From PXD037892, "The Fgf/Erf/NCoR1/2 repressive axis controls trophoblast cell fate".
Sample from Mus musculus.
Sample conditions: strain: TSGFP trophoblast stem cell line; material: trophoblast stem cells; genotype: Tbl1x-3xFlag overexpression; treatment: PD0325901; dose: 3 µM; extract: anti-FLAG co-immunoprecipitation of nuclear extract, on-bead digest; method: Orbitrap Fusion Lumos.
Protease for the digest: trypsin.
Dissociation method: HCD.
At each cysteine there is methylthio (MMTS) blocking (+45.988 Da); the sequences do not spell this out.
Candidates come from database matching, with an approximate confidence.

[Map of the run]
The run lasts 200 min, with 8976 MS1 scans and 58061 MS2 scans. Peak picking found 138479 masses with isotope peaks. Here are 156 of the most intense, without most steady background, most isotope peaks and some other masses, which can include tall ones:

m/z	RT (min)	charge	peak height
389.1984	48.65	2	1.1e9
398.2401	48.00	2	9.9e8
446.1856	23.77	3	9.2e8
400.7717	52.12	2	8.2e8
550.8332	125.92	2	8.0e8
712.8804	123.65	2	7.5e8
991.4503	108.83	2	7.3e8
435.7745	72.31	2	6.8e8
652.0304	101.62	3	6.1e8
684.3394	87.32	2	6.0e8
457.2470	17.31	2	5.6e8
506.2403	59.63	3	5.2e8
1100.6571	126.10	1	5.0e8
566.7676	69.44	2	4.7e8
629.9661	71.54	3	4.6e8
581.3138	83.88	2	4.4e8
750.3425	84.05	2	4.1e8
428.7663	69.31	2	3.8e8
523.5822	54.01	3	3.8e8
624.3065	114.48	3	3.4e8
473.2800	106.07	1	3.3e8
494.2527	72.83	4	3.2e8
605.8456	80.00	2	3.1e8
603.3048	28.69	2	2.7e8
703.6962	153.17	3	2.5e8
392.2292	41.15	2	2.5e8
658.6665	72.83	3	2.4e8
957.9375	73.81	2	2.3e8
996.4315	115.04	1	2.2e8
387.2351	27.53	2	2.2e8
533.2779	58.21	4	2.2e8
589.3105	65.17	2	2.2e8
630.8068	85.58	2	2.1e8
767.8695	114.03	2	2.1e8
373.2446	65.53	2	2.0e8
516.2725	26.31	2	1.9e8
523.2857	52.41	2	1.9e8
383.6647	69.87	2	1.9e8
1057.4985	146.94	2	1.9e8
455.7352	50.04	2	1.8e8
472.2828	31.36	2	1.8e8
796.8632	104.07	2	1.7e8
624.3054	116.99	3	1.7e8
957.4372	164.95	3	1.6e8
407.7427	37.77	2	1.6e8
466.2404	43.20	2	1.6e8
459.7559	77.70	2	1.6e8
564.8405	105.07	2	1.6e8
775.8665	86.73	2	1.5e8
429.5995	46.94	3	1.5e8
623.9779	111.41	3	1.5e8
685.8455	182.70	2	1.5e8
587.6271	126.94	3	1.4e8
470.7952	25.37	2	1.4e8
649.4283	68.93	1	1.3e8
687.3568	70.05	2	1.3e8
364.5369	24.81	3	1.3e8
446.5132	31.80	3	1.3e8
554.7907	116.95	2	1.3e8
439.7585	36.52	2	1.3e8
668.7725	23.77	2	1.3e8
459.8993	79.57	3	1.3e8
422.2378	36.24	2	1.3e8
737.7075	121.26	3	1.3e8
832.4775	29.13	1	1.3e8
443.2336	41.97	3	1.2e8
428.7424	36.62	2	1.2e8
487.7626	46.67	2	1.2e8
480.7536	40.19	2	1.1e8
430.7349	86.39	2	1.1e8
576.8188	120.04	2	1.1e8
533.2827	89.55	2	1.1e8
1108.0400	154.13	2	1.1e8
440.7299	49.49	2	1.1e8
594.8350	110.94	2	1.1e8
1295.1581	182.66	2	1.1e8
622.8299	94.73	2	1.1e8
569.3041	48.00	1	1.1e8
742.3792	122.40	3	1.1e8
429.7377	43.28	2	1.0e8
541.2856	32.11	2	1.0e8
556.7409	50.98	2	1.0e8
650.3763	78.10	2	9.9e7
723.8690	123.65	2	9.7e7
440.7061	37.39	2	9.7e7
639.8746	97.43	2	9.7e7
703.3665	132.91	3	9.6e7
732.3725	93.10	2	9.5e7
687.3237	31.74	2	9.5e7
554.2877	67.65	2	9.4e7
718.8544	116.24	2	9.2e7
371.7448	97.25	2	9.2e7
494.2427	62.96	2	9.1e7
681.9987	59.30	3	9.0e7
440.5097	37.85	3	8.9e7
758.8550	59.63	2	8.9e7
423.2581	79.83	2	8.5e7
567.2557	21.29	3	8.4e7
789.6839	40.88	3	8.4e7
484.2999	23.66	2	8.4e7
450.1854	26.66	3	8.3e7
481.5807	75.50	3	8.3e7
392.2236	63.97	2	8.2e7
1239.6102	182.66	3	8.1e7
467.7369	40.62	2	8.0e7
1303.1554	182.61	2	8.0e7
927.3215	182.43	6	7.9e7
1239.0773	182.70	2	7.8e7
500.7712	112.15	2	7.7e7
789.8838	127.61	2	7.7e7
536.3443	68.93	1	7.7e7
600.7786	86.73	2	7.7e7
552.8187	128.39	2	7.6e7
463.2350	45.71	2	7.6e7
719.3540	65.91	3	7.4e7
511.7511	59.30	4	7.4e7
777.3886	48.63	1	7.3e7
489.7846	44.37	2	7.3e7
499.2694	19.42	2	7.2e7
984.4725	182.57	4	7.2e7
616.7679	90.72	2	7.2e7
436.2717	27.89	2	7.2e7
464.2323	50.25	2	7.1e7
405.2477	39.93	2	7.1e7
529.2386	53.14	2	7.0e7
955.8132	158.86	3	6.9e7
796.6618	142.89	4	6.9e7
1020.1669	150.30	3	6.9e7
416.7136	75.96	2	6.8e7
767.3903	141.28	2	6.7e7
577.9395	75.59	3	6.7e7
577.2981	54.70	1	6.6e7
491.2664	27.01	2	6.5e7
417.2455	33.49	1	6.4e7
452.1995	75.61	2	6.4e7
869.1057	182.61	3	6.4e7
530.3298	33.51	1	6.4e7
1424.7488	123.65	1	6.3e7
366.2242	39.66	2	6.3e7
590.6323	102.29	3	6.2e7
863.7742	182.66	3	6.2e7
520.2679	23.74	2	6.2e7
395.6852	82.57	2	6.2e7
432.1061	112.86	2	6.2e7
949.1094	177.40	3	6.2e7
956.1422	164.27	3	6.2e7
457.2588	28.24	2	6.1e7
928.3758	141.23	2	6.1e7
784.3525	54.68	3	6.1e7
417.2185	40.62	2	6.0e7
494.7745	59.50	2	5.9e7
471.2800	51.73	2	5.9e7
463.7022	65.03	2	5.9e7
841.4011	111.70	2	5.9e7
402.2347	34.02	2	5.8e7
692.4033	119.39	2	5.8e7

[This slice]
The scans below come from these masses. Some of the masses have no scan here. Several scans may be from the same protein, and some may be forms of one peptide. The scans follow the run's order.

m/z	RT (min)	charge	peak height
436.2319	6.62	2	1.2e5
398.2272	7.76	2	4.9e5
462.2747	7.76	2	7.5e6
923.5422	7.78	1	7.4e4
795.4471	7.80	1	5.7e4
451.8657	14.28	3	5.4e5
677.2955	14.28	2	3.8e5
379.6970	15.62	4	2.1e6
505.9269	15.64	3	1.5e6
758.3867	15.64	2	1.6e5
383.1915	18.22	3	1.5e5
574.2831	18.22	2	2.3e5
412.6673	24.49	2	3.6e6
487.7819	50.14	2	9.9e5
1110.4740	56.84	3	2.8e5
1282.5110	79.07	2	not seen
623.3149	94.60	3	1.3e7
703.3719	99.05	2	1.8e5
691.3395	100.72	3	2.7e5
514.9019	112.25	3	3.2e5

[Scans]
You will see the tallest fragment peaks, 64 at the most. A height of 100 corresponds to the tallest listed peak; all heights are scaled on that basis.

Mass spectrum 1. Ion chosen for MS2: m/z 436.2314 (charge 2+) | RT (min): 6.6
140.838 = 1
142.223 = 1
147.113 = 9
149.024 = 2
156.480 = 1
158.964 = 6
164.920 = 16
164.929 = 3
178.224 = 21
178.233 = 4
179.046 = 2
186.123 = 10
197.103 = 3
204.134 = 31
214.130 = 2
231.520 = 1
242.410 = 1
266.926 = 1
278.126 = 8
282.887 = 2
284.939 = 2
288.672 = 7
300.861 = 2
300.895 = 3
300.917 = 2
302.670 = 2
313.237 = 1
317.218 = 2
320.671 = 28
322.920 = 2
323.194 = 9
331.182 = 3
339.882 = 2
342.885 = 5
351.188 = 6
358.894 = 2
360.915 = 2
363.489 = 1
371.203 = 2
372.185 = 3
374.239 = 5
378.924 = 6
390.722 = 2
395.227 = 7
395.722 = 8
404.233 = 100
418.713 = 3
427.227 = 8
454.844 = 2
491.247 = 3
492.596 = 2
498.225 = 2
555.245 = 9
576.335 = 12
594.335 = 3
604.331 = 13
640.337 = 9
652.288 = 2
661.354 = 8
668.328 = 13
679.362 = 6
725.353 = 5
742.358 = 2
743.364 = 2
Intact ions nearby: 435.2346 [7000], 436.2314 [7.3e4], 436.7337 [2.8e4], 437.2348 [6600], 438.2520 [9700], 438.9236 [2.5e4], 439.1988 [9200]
Rank 1: GRHM(+15.99)GIGK
Match probability: 99%
Protein: Large ribosomal subunit protein eL19 (Rpl19, P84099)
Ion assignments: 147.113 [y1] | 186.123 [y2-H2O] | 197.103 [b2-NH3] | 204.134 [y2] | 214.130 [b2] | 278.126 [b5 2+] | 317.218 [y3] | 323.194 [a3] | 351.188 [b3] | 374.239 [y4] | 404.233 [precursor-CH4SO 2+] | 427.227 [precursor-H2O 2+] | 491.247 [b5-CH4SO] | 498.225 [b4] | 555.245 [b5] | 594.335 [y6-CH4SO] | 604.331 [b6-CH4SO] | 640.337 [a6] | 661.354 [b7-CH4SO] | 668.328 [b6] | 725.353 [b7]

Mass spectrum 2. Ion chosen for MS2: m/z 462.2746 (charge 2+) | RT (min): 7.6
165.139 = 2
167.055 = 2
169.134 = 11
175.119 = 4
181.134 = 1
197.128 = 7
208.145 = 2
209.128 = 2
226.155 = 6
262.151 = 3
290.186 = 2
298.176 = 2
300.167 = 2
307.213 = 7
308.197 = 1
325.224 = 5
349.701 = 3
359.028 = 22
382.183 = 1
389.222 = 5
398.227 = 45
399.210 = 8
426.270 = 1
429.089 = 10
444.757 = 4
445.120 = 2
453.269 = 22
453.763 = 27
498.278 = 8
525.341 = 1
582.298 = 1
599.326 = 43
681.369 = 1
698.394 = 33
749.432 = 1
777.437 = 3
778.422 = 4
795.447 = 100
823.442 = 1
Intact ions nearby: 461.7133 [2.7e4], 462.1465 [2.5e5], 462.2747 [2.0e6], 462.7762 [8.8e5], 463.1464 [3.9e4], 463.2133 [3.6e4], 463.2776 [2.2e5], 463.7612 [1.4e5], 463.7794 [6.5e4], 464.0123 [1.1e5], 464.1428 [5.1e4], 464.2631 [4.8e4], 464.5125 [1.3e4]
Rank 1: KPVTVHSR
Match probability: 99%
Protein: Large ribosomal subunit protein eL19 (Rpl19, P84099)
Ion assignments: 169.134 [PV-CO internal] | 175.119 [y1] | 197.128 [PV internal] | 208.145 [b2-H2O] | 209.128 [b2-NH3] | 226.155 [b2] | 262.151 [y2] | 298.176 [PVT internal] | 300.167 [y5 2+] | 307.213 [b3-H2O] | 308.197 [b3-NH3] | 325.224 [b3] | 349.701 [y6 2+] | 382.183 [y3-NH3] | 389.222 [y7-H2O 2+] | 398.227 [y7 2+] | 399.210 [y3] | 426.270 [b4] | 453.269 [precursor-H2O 2+] | 453.763 [precursor-NH3 2+] | 498.278 [y4] | 525.341 [b5] | 582.298 [y5-NH3] | 599.326 [y5] | 681.369 [y6-NH3] | 698.394 [y6] | 749.432 [b7] | 777.437 [y7-H2O] | 778.422 [y7-NH3] | 795.447 [y7]

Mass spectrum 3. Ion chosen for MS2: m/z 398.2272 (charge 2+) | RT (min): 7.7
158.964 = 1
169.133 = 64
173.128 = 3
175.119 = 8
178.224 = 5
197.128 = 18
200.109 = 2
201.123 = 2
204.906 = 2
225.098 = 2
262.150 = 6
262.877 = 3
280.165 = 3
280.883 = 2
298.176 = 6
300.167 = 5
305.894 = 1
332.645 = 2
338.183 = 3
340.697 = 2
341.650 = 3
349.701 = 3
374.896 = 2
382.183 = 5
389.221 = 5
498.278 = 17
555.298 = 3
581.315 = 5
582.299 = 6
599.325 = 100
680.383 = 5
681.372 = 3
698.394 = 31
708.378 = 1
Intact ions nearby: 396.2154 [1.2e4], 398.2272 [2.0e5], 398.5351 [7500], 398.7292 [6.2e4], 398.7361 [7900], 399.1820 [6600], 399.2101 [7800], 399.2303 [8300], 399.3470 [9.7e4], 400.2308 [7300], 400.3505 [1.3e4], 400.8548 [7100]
Compared with scan 2, this peptide measures about 128.09 Da lighter. Recurring here: that scan's y1, y2, y4, y5, y5 2+, y6 and y6 2+. Moved by the same mass: scan 2's b3 to 197.128 (b2 here), b4 to 298.176 (b3 here).
Rank 1: PVTVHSR
Match probability: 98%
Protein: Large ribosomal subunit protein eL19 (Rpl19, P84099)
Ion assignments: 169.133 [a2] | 173.128 [VT-CO internal] | 175.119 [y1] | 197.128 [b2] | 201.123 [VT internal] | 225.098 [HS internal] | 262.150 [y2] | 280.165 [b3-H2O] | 298.176 [b3] | 300.167 [y5 2+] | 338.183 [TVH internal] | 340.697 [y6-H2O 2+] | 349.701 [y6 2+] | 382.183 [y3-NH3] | 389.221 [precursor-H2O 2+] | 498.278 [y4] | 581.315 [y5-H2O] | 582.299 [y5-NH3] | 599.325 [y5] | 680.383 [y6-H2O] | 681.372 [y6-NH3] | 698.394 [y6]

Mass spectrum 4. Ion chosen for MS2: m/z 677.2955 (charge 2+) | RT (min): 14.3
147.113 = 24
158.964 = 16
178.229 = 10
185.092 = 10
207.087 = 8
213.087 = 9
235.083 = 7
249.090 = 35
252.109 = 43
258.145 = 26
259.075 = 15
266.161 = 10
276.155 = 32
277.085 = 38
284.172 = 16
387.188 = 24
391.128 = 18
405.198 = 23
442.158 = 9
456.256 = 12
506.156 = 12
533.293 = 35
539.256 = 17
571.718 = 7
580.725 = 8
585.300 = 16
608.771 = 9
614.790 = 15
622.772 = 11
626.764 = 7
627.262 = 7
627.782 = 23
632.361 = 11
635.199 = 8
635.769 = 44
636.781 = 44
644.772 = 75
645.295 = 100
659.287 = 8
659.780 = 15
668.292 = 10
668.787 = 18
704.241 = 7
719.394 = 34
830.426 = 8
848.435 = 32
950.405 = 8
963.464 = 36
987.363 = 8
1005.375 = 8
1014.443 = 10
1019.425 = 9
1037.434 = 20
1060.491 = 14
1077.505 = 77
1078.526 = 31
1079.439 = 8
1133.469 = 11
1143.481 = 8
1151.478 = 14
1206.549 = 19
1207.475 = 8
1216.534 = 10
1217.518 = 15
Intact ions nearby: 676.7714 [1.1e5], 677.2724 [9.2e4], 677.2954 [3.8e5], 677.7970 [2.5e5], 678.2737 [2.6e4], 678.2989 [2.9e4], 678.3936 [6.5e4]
Rank 1: M(+15.99)ENDESVKEEK
Match probability: 99%
Protein: Myelin expression factor 2 (Myef2, Q8C854)
Ion assignments: 147.113 [y1] | 213.087 [b2-CH4SO] | 249.090 [a2] | 258.145 [y2-H2O] | 259.075 [b2-H2O] | 276.155 [y2] | 277.085 [b2] | 387.188 [y3-H2O] | 391.128 [b3] | 405.198 [y3] | 442.158 [b4-CH4SO] | 506.156 [b4] | 533.293 [y4] | 539.256 [y9 2+] | 632.361 [y5] | 635.199 [b5] | 645.295 [precursor-CH4SO 2+] | 668.292 [precursor-H2O 2+] | 668.787 [precursor-NH3 2+] | 719.394 [y6] | 830.426 [y7-H2O] | 848.435 [y7] | 963.464 [y8] | 1014.443 [b9-CH4SO] | 1077.505 [y9] | 1143.481 [b10-CH4SO] | 1206.549 [y10] | 1207.475 [b10]

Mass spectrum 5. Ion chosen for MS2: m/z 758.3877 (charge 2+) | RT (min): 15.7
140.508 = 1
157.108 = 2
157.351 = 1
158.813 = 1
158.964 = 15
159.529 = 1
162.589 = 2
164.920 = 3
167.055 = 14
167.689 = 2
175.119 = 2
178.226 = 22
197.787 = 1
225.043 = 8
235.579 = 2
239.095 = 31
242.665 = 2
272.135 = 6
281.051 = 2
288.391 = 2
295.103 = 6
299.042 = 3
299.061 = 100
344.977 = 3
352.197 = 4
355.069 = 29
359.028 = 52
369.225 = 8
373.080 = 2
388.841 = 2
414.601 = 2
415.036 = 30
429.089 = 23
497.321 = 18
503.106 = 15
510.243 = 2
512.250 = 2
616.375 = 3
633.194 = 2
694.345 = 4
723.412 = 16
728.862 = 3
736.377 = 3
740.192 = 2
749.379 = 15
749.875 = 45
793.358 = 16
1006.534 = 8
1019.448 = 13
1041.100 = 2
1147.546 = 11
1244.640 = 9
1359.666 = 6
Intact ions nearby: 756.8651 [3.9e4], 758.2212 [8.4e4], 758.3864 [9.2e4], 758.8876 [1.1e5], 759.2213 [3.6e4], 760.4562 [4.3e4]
Rank 1: RDTHPGEPEKPPR
Match probability: 99%
Protein: Myelin expression factor 2 (Myef2, Q8C854)
Ion assignments: 157.108 [y1-H2O] | 175.119 [y1] | 272.135 [b2] | 352.197 [y3-NH3] | 369.225 [y3] | 497.321 [y4] | 510.243 [b4] | 723.412 [y6] | 749.379 [precursor-H2O 2+] | 749.875 [precursor-NH3 2+] | 793.358 [b7] | 1006.534 [y9] | 1019.448 [b9] | 1147.546 [b10] | 1244.640 [y11] | 1359.666 [y12]

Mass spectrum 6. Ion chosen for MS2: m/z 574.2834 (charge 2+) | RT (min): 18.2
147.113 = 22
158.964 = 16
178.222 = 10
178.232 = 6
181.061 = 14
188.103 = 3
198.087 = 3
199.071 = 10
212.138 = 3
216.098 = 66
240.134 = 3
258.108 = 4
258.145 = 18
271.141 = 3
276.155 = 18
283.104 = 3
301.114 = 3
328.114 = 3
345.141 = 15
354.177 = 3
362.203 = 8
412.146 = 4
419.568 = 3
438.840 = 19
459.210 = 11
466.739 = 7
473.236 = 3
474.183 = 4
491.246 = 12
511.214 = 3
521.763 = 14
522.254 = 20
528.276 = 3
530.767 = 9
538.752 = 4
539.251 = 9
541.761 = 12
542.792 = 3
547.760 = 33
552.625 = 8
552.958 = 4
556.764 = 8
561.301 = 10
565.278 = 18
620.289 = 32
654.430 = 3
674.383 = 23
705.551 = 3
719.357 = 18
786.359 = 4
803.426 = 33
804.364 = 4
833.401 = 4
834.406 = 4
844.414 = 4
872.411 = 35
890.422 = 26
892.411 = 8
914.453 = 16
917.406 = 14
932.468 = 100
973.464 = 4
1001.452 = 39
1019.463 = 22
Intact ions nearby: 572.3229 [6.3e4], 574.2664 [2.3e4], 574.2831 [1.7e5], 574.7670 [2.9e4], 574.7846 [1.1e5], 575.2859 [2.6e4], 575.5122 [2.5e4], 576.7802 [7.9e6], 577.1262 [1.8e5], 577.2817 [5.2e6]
Rank 1: SQEELREEK
Match probability: 99%
Protein: Afadin (Afdn, Q9QZQ1)
Ion assignments: 147.113 [y1] | 188.103 [a2] | 198.087 [b2-H2O] | 199.071 [b2-NH3] | 216.098 [b2] | 258.108 [QE internal] | 258.145 [y2-H2O] | 276.155 [y2] | 328.114 [b3-NH3] | 345.141 [b3] | 466.739 [y7 2+] | 474.183 [b4] | 521.763 [y8-H2O 2+] | 522.254 [y8-NH3 2+] | 528.276 [EELR internal] | 530.767 [y8 2+] | 561.301 [y4] | 565.278 [precursor-H2O 2+] | 674.383 [y5] | 803.426 [y6] | 844.414 [a7] | 872.411 [b7] | 914.453 [y7-H2O] | 932.468 [y7] | 973.464 [a8] | 1001.452 [b8]

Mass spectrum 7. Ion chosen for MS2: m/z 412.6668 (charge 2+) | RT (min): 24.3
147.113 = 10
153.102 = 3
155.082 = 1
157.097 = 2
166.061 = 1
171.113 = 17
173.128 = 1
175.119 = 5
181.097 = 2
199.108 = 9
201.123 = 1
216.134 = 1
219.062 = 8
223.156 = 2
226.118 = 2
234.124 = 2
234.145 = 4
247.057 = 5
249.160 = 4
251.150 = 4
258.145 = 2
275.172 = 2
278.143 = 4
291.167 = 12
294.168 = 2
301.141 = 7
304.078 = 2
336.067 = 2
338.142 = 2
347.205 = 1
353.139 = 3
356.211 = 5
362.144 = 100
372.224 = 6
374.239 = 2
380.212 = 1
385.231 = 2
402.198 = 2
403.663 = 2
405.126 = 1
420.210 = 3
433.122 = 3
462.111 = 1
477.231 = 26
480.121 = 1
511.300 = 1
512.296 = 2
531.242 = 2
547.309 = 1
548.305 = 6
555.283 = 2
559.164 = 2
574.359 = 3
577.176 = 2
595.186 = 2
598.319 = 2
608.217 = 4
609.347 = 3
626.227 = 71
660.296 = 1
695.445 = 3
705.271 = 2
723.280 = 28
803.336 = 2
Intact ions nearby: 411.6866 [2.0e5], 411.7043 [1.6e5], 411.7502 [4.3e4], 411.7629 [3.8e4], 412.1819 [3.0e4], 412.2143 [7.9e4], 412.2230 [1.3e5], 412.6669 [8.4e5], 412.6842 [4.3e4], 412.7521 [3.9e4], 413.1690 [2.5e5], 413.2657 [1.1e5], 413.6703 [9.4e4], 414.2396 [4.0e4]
Rank 1: TPCGEGSK
Match probability: 99%
Protein: Small ribosomal subunit protein uS10 (Rps20, P60867)
Ion assignments: 147.113 [y1] | 171.113 [a2] | 181.097 [b2-H2O] | 199.108 [b2] | 216.134 [y2-H2O] | 219.062 [PC-CO internal] | 234.145 [y2] | 247.057 [PC internal] | 291.167 [y3] | 304.078 [PCG internal] | 336.067 [CGE internal] | 353.139 [y7-H2O 2+] | 362.144 [y7 2+] | 402.198 [y4-H2O] | 403.663 [precursor-H2O 2+] | 405.126 [b4] | 420.210 [y4] | 433.122 [PCGE internal] | 477.231 [y5] | 577.176 [PCGEGS internal] | 608.217 [y6-H2O] | 626.227 [y6] | 705.271 [y7-H2O] | 723.280 [y7]

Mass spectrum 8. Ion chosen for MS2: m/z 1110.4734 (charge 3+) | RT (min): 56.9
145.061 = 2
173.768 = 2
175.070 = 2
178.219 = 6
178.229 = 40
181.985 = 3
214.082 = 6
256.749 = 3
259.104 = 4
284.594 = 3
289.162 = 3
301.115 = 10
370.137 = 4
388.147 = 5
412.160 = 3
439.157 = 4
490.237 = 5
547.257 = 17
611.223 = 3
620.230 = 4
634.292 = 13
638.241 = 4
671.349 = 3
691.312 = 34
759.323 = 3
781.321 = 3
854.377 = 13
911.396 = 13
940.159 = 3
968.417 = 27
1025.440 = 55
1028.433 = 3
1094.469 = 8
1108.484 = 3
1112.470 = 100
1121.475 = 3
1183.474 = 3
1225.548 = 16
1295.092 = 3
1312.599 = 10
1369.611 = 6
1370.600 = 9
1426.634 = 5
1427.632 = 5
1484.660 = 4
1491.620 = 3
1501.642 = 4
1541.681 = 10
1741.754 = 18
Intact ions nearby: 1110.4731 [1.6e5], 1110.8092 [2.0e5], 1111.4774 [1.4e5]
Rank 1: no peptide assigned

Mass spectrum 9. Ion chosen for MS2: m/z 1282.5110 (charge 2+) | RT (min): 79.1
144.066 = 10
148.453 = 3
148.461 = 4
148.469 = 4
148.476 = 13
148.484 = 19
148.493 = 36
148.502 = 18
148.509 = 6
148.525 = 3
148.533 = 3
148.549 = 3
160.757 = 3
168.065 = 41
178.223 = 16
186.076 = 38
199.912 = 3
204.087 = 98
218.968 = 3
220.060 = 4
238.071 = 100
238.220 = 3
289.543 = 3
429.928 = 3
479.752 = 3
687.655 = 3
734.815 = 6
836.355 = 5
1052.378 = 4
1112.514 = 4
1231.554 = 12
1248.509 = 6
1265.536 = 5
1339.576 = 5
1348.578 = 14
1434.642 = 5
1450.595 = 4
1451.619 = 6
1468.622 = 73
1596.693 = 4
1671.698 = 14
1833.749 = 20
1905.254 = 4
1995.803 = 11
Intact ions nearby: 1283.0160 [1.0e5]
Rank 1: none found

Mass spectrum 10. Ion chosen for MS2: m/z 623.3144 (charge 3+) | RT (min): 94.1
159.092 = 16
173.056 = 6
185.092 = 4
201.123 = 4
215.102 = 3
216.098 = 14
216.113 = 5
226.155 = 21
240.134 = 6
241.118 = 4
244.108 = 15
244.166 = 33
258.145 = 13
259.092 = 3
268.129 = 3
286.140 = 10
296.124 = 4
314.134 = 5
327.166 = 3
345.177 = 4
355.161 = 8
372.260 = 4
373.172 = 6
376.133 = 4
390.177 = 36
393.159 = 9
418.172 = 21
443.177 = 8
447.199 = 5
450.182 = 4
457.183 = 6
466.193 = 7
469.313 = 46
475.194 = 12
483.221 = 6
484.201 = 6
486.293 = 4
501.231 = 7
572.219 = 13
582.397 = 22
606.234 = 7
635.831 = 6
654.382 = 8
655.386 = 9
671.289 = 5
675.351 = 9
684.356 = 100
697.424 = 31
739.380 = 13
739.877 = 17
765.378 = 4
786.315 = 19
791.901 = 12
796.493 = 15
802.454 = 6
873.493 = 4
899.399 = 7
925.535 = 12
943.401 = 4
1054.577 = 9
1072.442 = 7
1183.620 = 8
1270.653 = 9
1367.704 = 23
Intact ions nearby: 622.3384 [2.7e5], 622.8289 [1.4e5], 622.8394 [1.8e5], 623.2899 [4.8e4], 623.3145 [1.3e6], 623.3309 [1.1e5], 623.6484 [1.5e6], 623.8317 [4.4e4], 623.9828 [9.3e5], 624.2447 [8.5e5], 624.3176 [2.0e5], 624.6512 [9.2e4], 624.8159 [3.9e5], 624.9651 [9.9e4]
Rank 1: no peptide assigned

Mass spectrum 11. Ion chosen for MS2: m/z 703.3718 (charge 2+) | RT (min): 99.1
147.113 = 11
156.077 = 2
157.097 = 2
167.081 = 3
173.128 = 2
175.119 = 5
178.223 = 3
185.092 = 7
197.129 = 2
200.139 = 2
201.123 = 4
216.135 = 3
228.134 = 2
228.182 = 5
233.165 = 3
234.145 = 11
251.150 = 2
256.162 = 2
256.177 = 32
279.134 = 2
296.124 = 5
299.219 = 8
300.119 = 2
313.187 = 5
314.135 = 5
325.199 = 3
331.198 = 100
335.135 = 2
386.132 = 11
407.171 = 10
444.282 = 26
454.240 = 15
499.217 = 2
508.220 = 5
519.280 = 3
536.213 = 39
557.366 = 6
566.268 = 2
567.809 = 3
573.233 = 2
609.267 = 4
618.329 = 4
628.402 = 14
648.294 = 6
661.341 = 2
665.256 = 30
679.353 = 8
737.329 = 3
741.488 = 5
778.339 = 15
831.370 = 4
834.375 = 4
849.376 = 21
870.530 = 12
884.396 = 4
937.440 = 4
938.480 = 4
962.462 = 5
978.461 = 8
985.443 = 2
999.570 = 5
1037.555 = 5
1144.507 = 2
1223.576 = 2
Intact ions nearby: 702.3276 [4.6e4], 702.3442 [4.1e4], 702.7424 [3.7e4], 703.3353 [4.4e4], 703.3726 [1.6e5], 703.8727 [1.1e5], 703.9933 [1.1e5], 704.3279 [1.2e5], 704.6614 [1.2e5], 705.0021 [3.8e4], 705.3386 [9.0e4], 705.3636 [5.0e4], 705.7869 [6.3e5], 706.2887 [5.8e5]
Rank 1: no confident match
Seems to contain ions of: NLNHSLPSDFTFQNM(+15.99)NSK [z=3] - 147.113 [y1] | 228.134 [b2] | 234.145 [y2] | 566.268 [b5] | 609.267 [y5] | 679.353 [b6] | 737.329 [y6] | 884.396 [y7] | 978.461 [b9] | 985.443 [y8]

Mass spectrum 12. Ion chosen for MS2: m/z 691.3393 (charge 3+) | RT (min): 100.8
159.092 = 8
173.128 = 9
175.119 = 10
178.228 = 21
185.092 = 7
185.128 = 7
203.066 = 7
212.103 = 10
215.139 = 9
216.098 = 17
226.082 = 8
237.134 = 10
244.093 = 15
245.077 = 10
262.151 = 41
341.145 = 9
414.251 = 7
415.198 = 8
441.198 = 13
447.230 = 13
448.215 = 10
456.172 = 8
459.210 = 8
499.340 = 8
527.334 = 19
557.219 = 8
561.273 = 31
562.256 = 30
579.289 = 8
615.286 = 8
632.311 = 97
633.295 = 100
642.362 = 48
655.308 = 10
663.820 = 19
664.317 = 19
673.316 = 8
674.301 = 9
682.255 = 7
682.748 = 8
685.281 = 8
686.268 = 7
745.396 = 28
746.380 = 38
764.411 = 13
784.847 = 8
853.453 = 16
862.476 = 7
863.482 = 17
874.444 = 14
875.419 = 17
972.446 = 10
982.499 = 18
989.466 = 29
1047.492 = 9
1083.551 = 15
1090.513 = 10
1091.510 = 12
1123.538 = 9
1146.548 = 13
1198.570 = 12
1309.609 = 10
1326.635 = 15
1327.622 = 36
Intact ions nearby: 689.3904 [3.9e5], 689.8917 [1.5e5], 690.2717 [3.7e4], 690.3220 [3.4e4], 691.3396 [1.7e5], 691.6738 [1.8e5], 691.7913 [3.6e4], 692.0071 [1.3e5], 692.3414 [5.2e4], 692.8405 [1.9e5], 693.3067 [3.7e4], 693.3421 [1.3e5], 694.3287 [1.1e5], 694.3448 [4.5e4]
Rank 1: KVWLDPNETNEIANAN(+0.98)SR
Match probability: 50%
Close rivals: KVWLDPNETNEIAN(+0.98)ANSR, probability 25%; KVWLDPNETN(+0.98)EIANANSR, probability 20%
Protein: Large ribosomal subunit protein eL19 (Rpl19, P84099)
Ion assignments under the best match: 159.092 [W immonium] | 175.119 [y1] | 185.128 [IA internal] | 203.066 [N(+0.98)S internal] | 212.103 [PN internal] | 216.098 [y4-NH3 2+] | 226.082 [NE-H2O internal] | 244.093 [NE internal] | 262.151 [y2] | 341.145 [PNE internal] | 414.251 [b3] | 415.198 [WLD internal] | 448.215 [y4] | 456.172 [DPNE internal] | 499.340 [a4] | 527.334 [b4] | 562.256 [y5] | 615.286 [y6-H2O] | 633.295 [y6] | 642.362 [b5] | 655.308 [b11-NH3 2+] | 663.820 [b11 2+] | 664.317 [b11 2+ isotope] | 685.281 [PNETNE internal] | 746.380 [y7] | 853.453 [b7] | 875.419 [y8] | 982.499 [b8] | 989.466 [y9] | 1083.551 [b9] | 1090.513 [y10] | 1091.510 [y10 isotope] | 1309.609 [b11-NH3] | 1326.635 [b11]

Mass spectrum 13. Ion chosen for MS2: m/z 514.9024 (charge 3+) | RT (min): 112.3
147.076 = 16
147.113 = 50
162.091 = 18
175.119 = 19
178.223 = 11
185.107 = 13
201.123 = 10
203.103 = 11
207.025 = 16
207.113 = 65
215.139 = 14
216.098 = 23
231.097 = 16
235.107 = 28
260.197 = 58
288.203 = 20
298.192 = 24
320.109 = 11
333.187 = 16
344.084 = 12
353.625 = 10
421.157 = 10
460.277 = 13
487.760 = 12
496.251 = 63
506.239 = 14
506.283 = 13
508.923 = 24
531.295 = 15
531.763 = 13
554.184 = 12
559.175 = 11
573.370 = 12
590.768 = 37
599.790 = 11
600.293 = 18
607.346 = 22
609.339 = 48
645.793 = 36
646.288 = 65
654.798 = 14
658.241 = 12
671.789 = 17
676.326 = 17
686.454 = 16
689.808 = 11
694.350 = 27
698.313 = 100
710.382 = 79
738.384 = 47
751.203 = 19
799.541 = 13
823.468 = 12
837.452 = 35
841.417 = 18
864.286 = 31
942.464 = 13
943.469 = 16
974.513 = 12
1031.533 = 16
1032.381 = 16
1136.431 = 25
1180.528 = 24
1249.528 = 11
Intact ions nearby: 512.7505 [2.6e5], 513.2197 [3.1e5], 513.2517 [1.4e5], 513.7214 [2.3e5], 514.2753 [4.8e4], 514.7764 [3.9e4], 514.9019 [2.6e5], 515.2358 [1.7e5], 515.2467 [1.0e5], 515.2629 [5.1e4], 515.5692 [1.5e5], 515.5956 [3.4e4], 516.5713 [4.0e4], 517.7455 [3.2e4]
Rank 1: FSQCGHVMFAEIK
Match probability: 99%
Protein: Myelin expression factor 2 (Myef2, Q8C854)
Ion assignments: 147.113 [y1] | 207.025 [CG internal] | 207.113 [a2] | 216.098 [SQ internal] | 235.107 [b2] | 260.197 [y2] | 344.084 [CGH internal] | 353.625 [b6 2+] | 460.277 [y4] | 487.760 [y8 2+] | 590.768 [y10 2+] | 607.346 [y5] | 645.793 [y11-H2O 2+] | 646.288 [y11-NH3 2+] | 654.798 [y11 2+] | 698.313 [y12 2+] | 738.384 [y6] | 837.452 [y7] | 974.513 [y8] | 1031.533 [y9] | 1180.528 [y10]

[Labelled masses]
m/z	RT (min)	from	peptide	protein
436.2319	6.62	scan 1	GRHM(+15.99)GIGK	Rpl19
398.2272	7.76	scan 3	PVTVHSR	Rpl19
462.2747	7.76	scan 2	KPVTVHSR	Rpl19
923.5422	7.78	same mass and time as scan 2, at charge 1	KPVTVHSR	Rpl19
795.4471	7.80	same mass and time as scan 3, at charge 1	PVTVHSR	Rpl19
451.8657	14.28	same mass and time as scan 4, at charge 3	M(+15.99)ENDESVKEEK	Myef2
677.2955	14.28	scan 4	M(+15.99)ENDESVKEEK	Myef2
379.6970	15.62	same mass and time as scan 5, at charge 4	RDTHPGEPEKPPR	Myef2
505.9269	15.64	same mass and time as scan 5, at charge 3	RDTHPGEPEKPPR	Myef2
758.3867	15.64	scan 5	RDTHPGEPEKPPR	Myef2
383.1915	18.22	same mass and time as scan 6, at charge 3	SQEELREEK	Afdn
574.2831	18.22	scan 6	SQEELREEK	Afdn
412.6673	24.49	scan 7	TPCGEGSK	Rps20
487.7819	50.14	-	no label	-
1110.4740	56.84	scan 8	no label	-
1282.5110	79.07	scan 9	no label	-
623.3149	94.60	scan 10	no label	-
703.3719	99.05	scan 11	no label	-
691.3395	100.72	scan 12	KVWLDPNETNEIANAN(+0.98)SR (site uncertain)	Rpl19
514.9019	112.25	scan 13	FSQCGHVMFAEIK	Myef2

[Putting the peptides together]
- Scans 1, 2, 3 and 12: 4 peptides of Large ribosomal subunit protein eL19 (Rpl19, P84099). These scans cover residues 21-38, 53-60 and 73-80 of its 196 residues.
- Scans 4, 5 and 13: 3 peptides of Myelin expression factor 2 (Myef2, Q8C854). These scans cover residues 25-37, 45-55 and 534-546 of its 591 residues.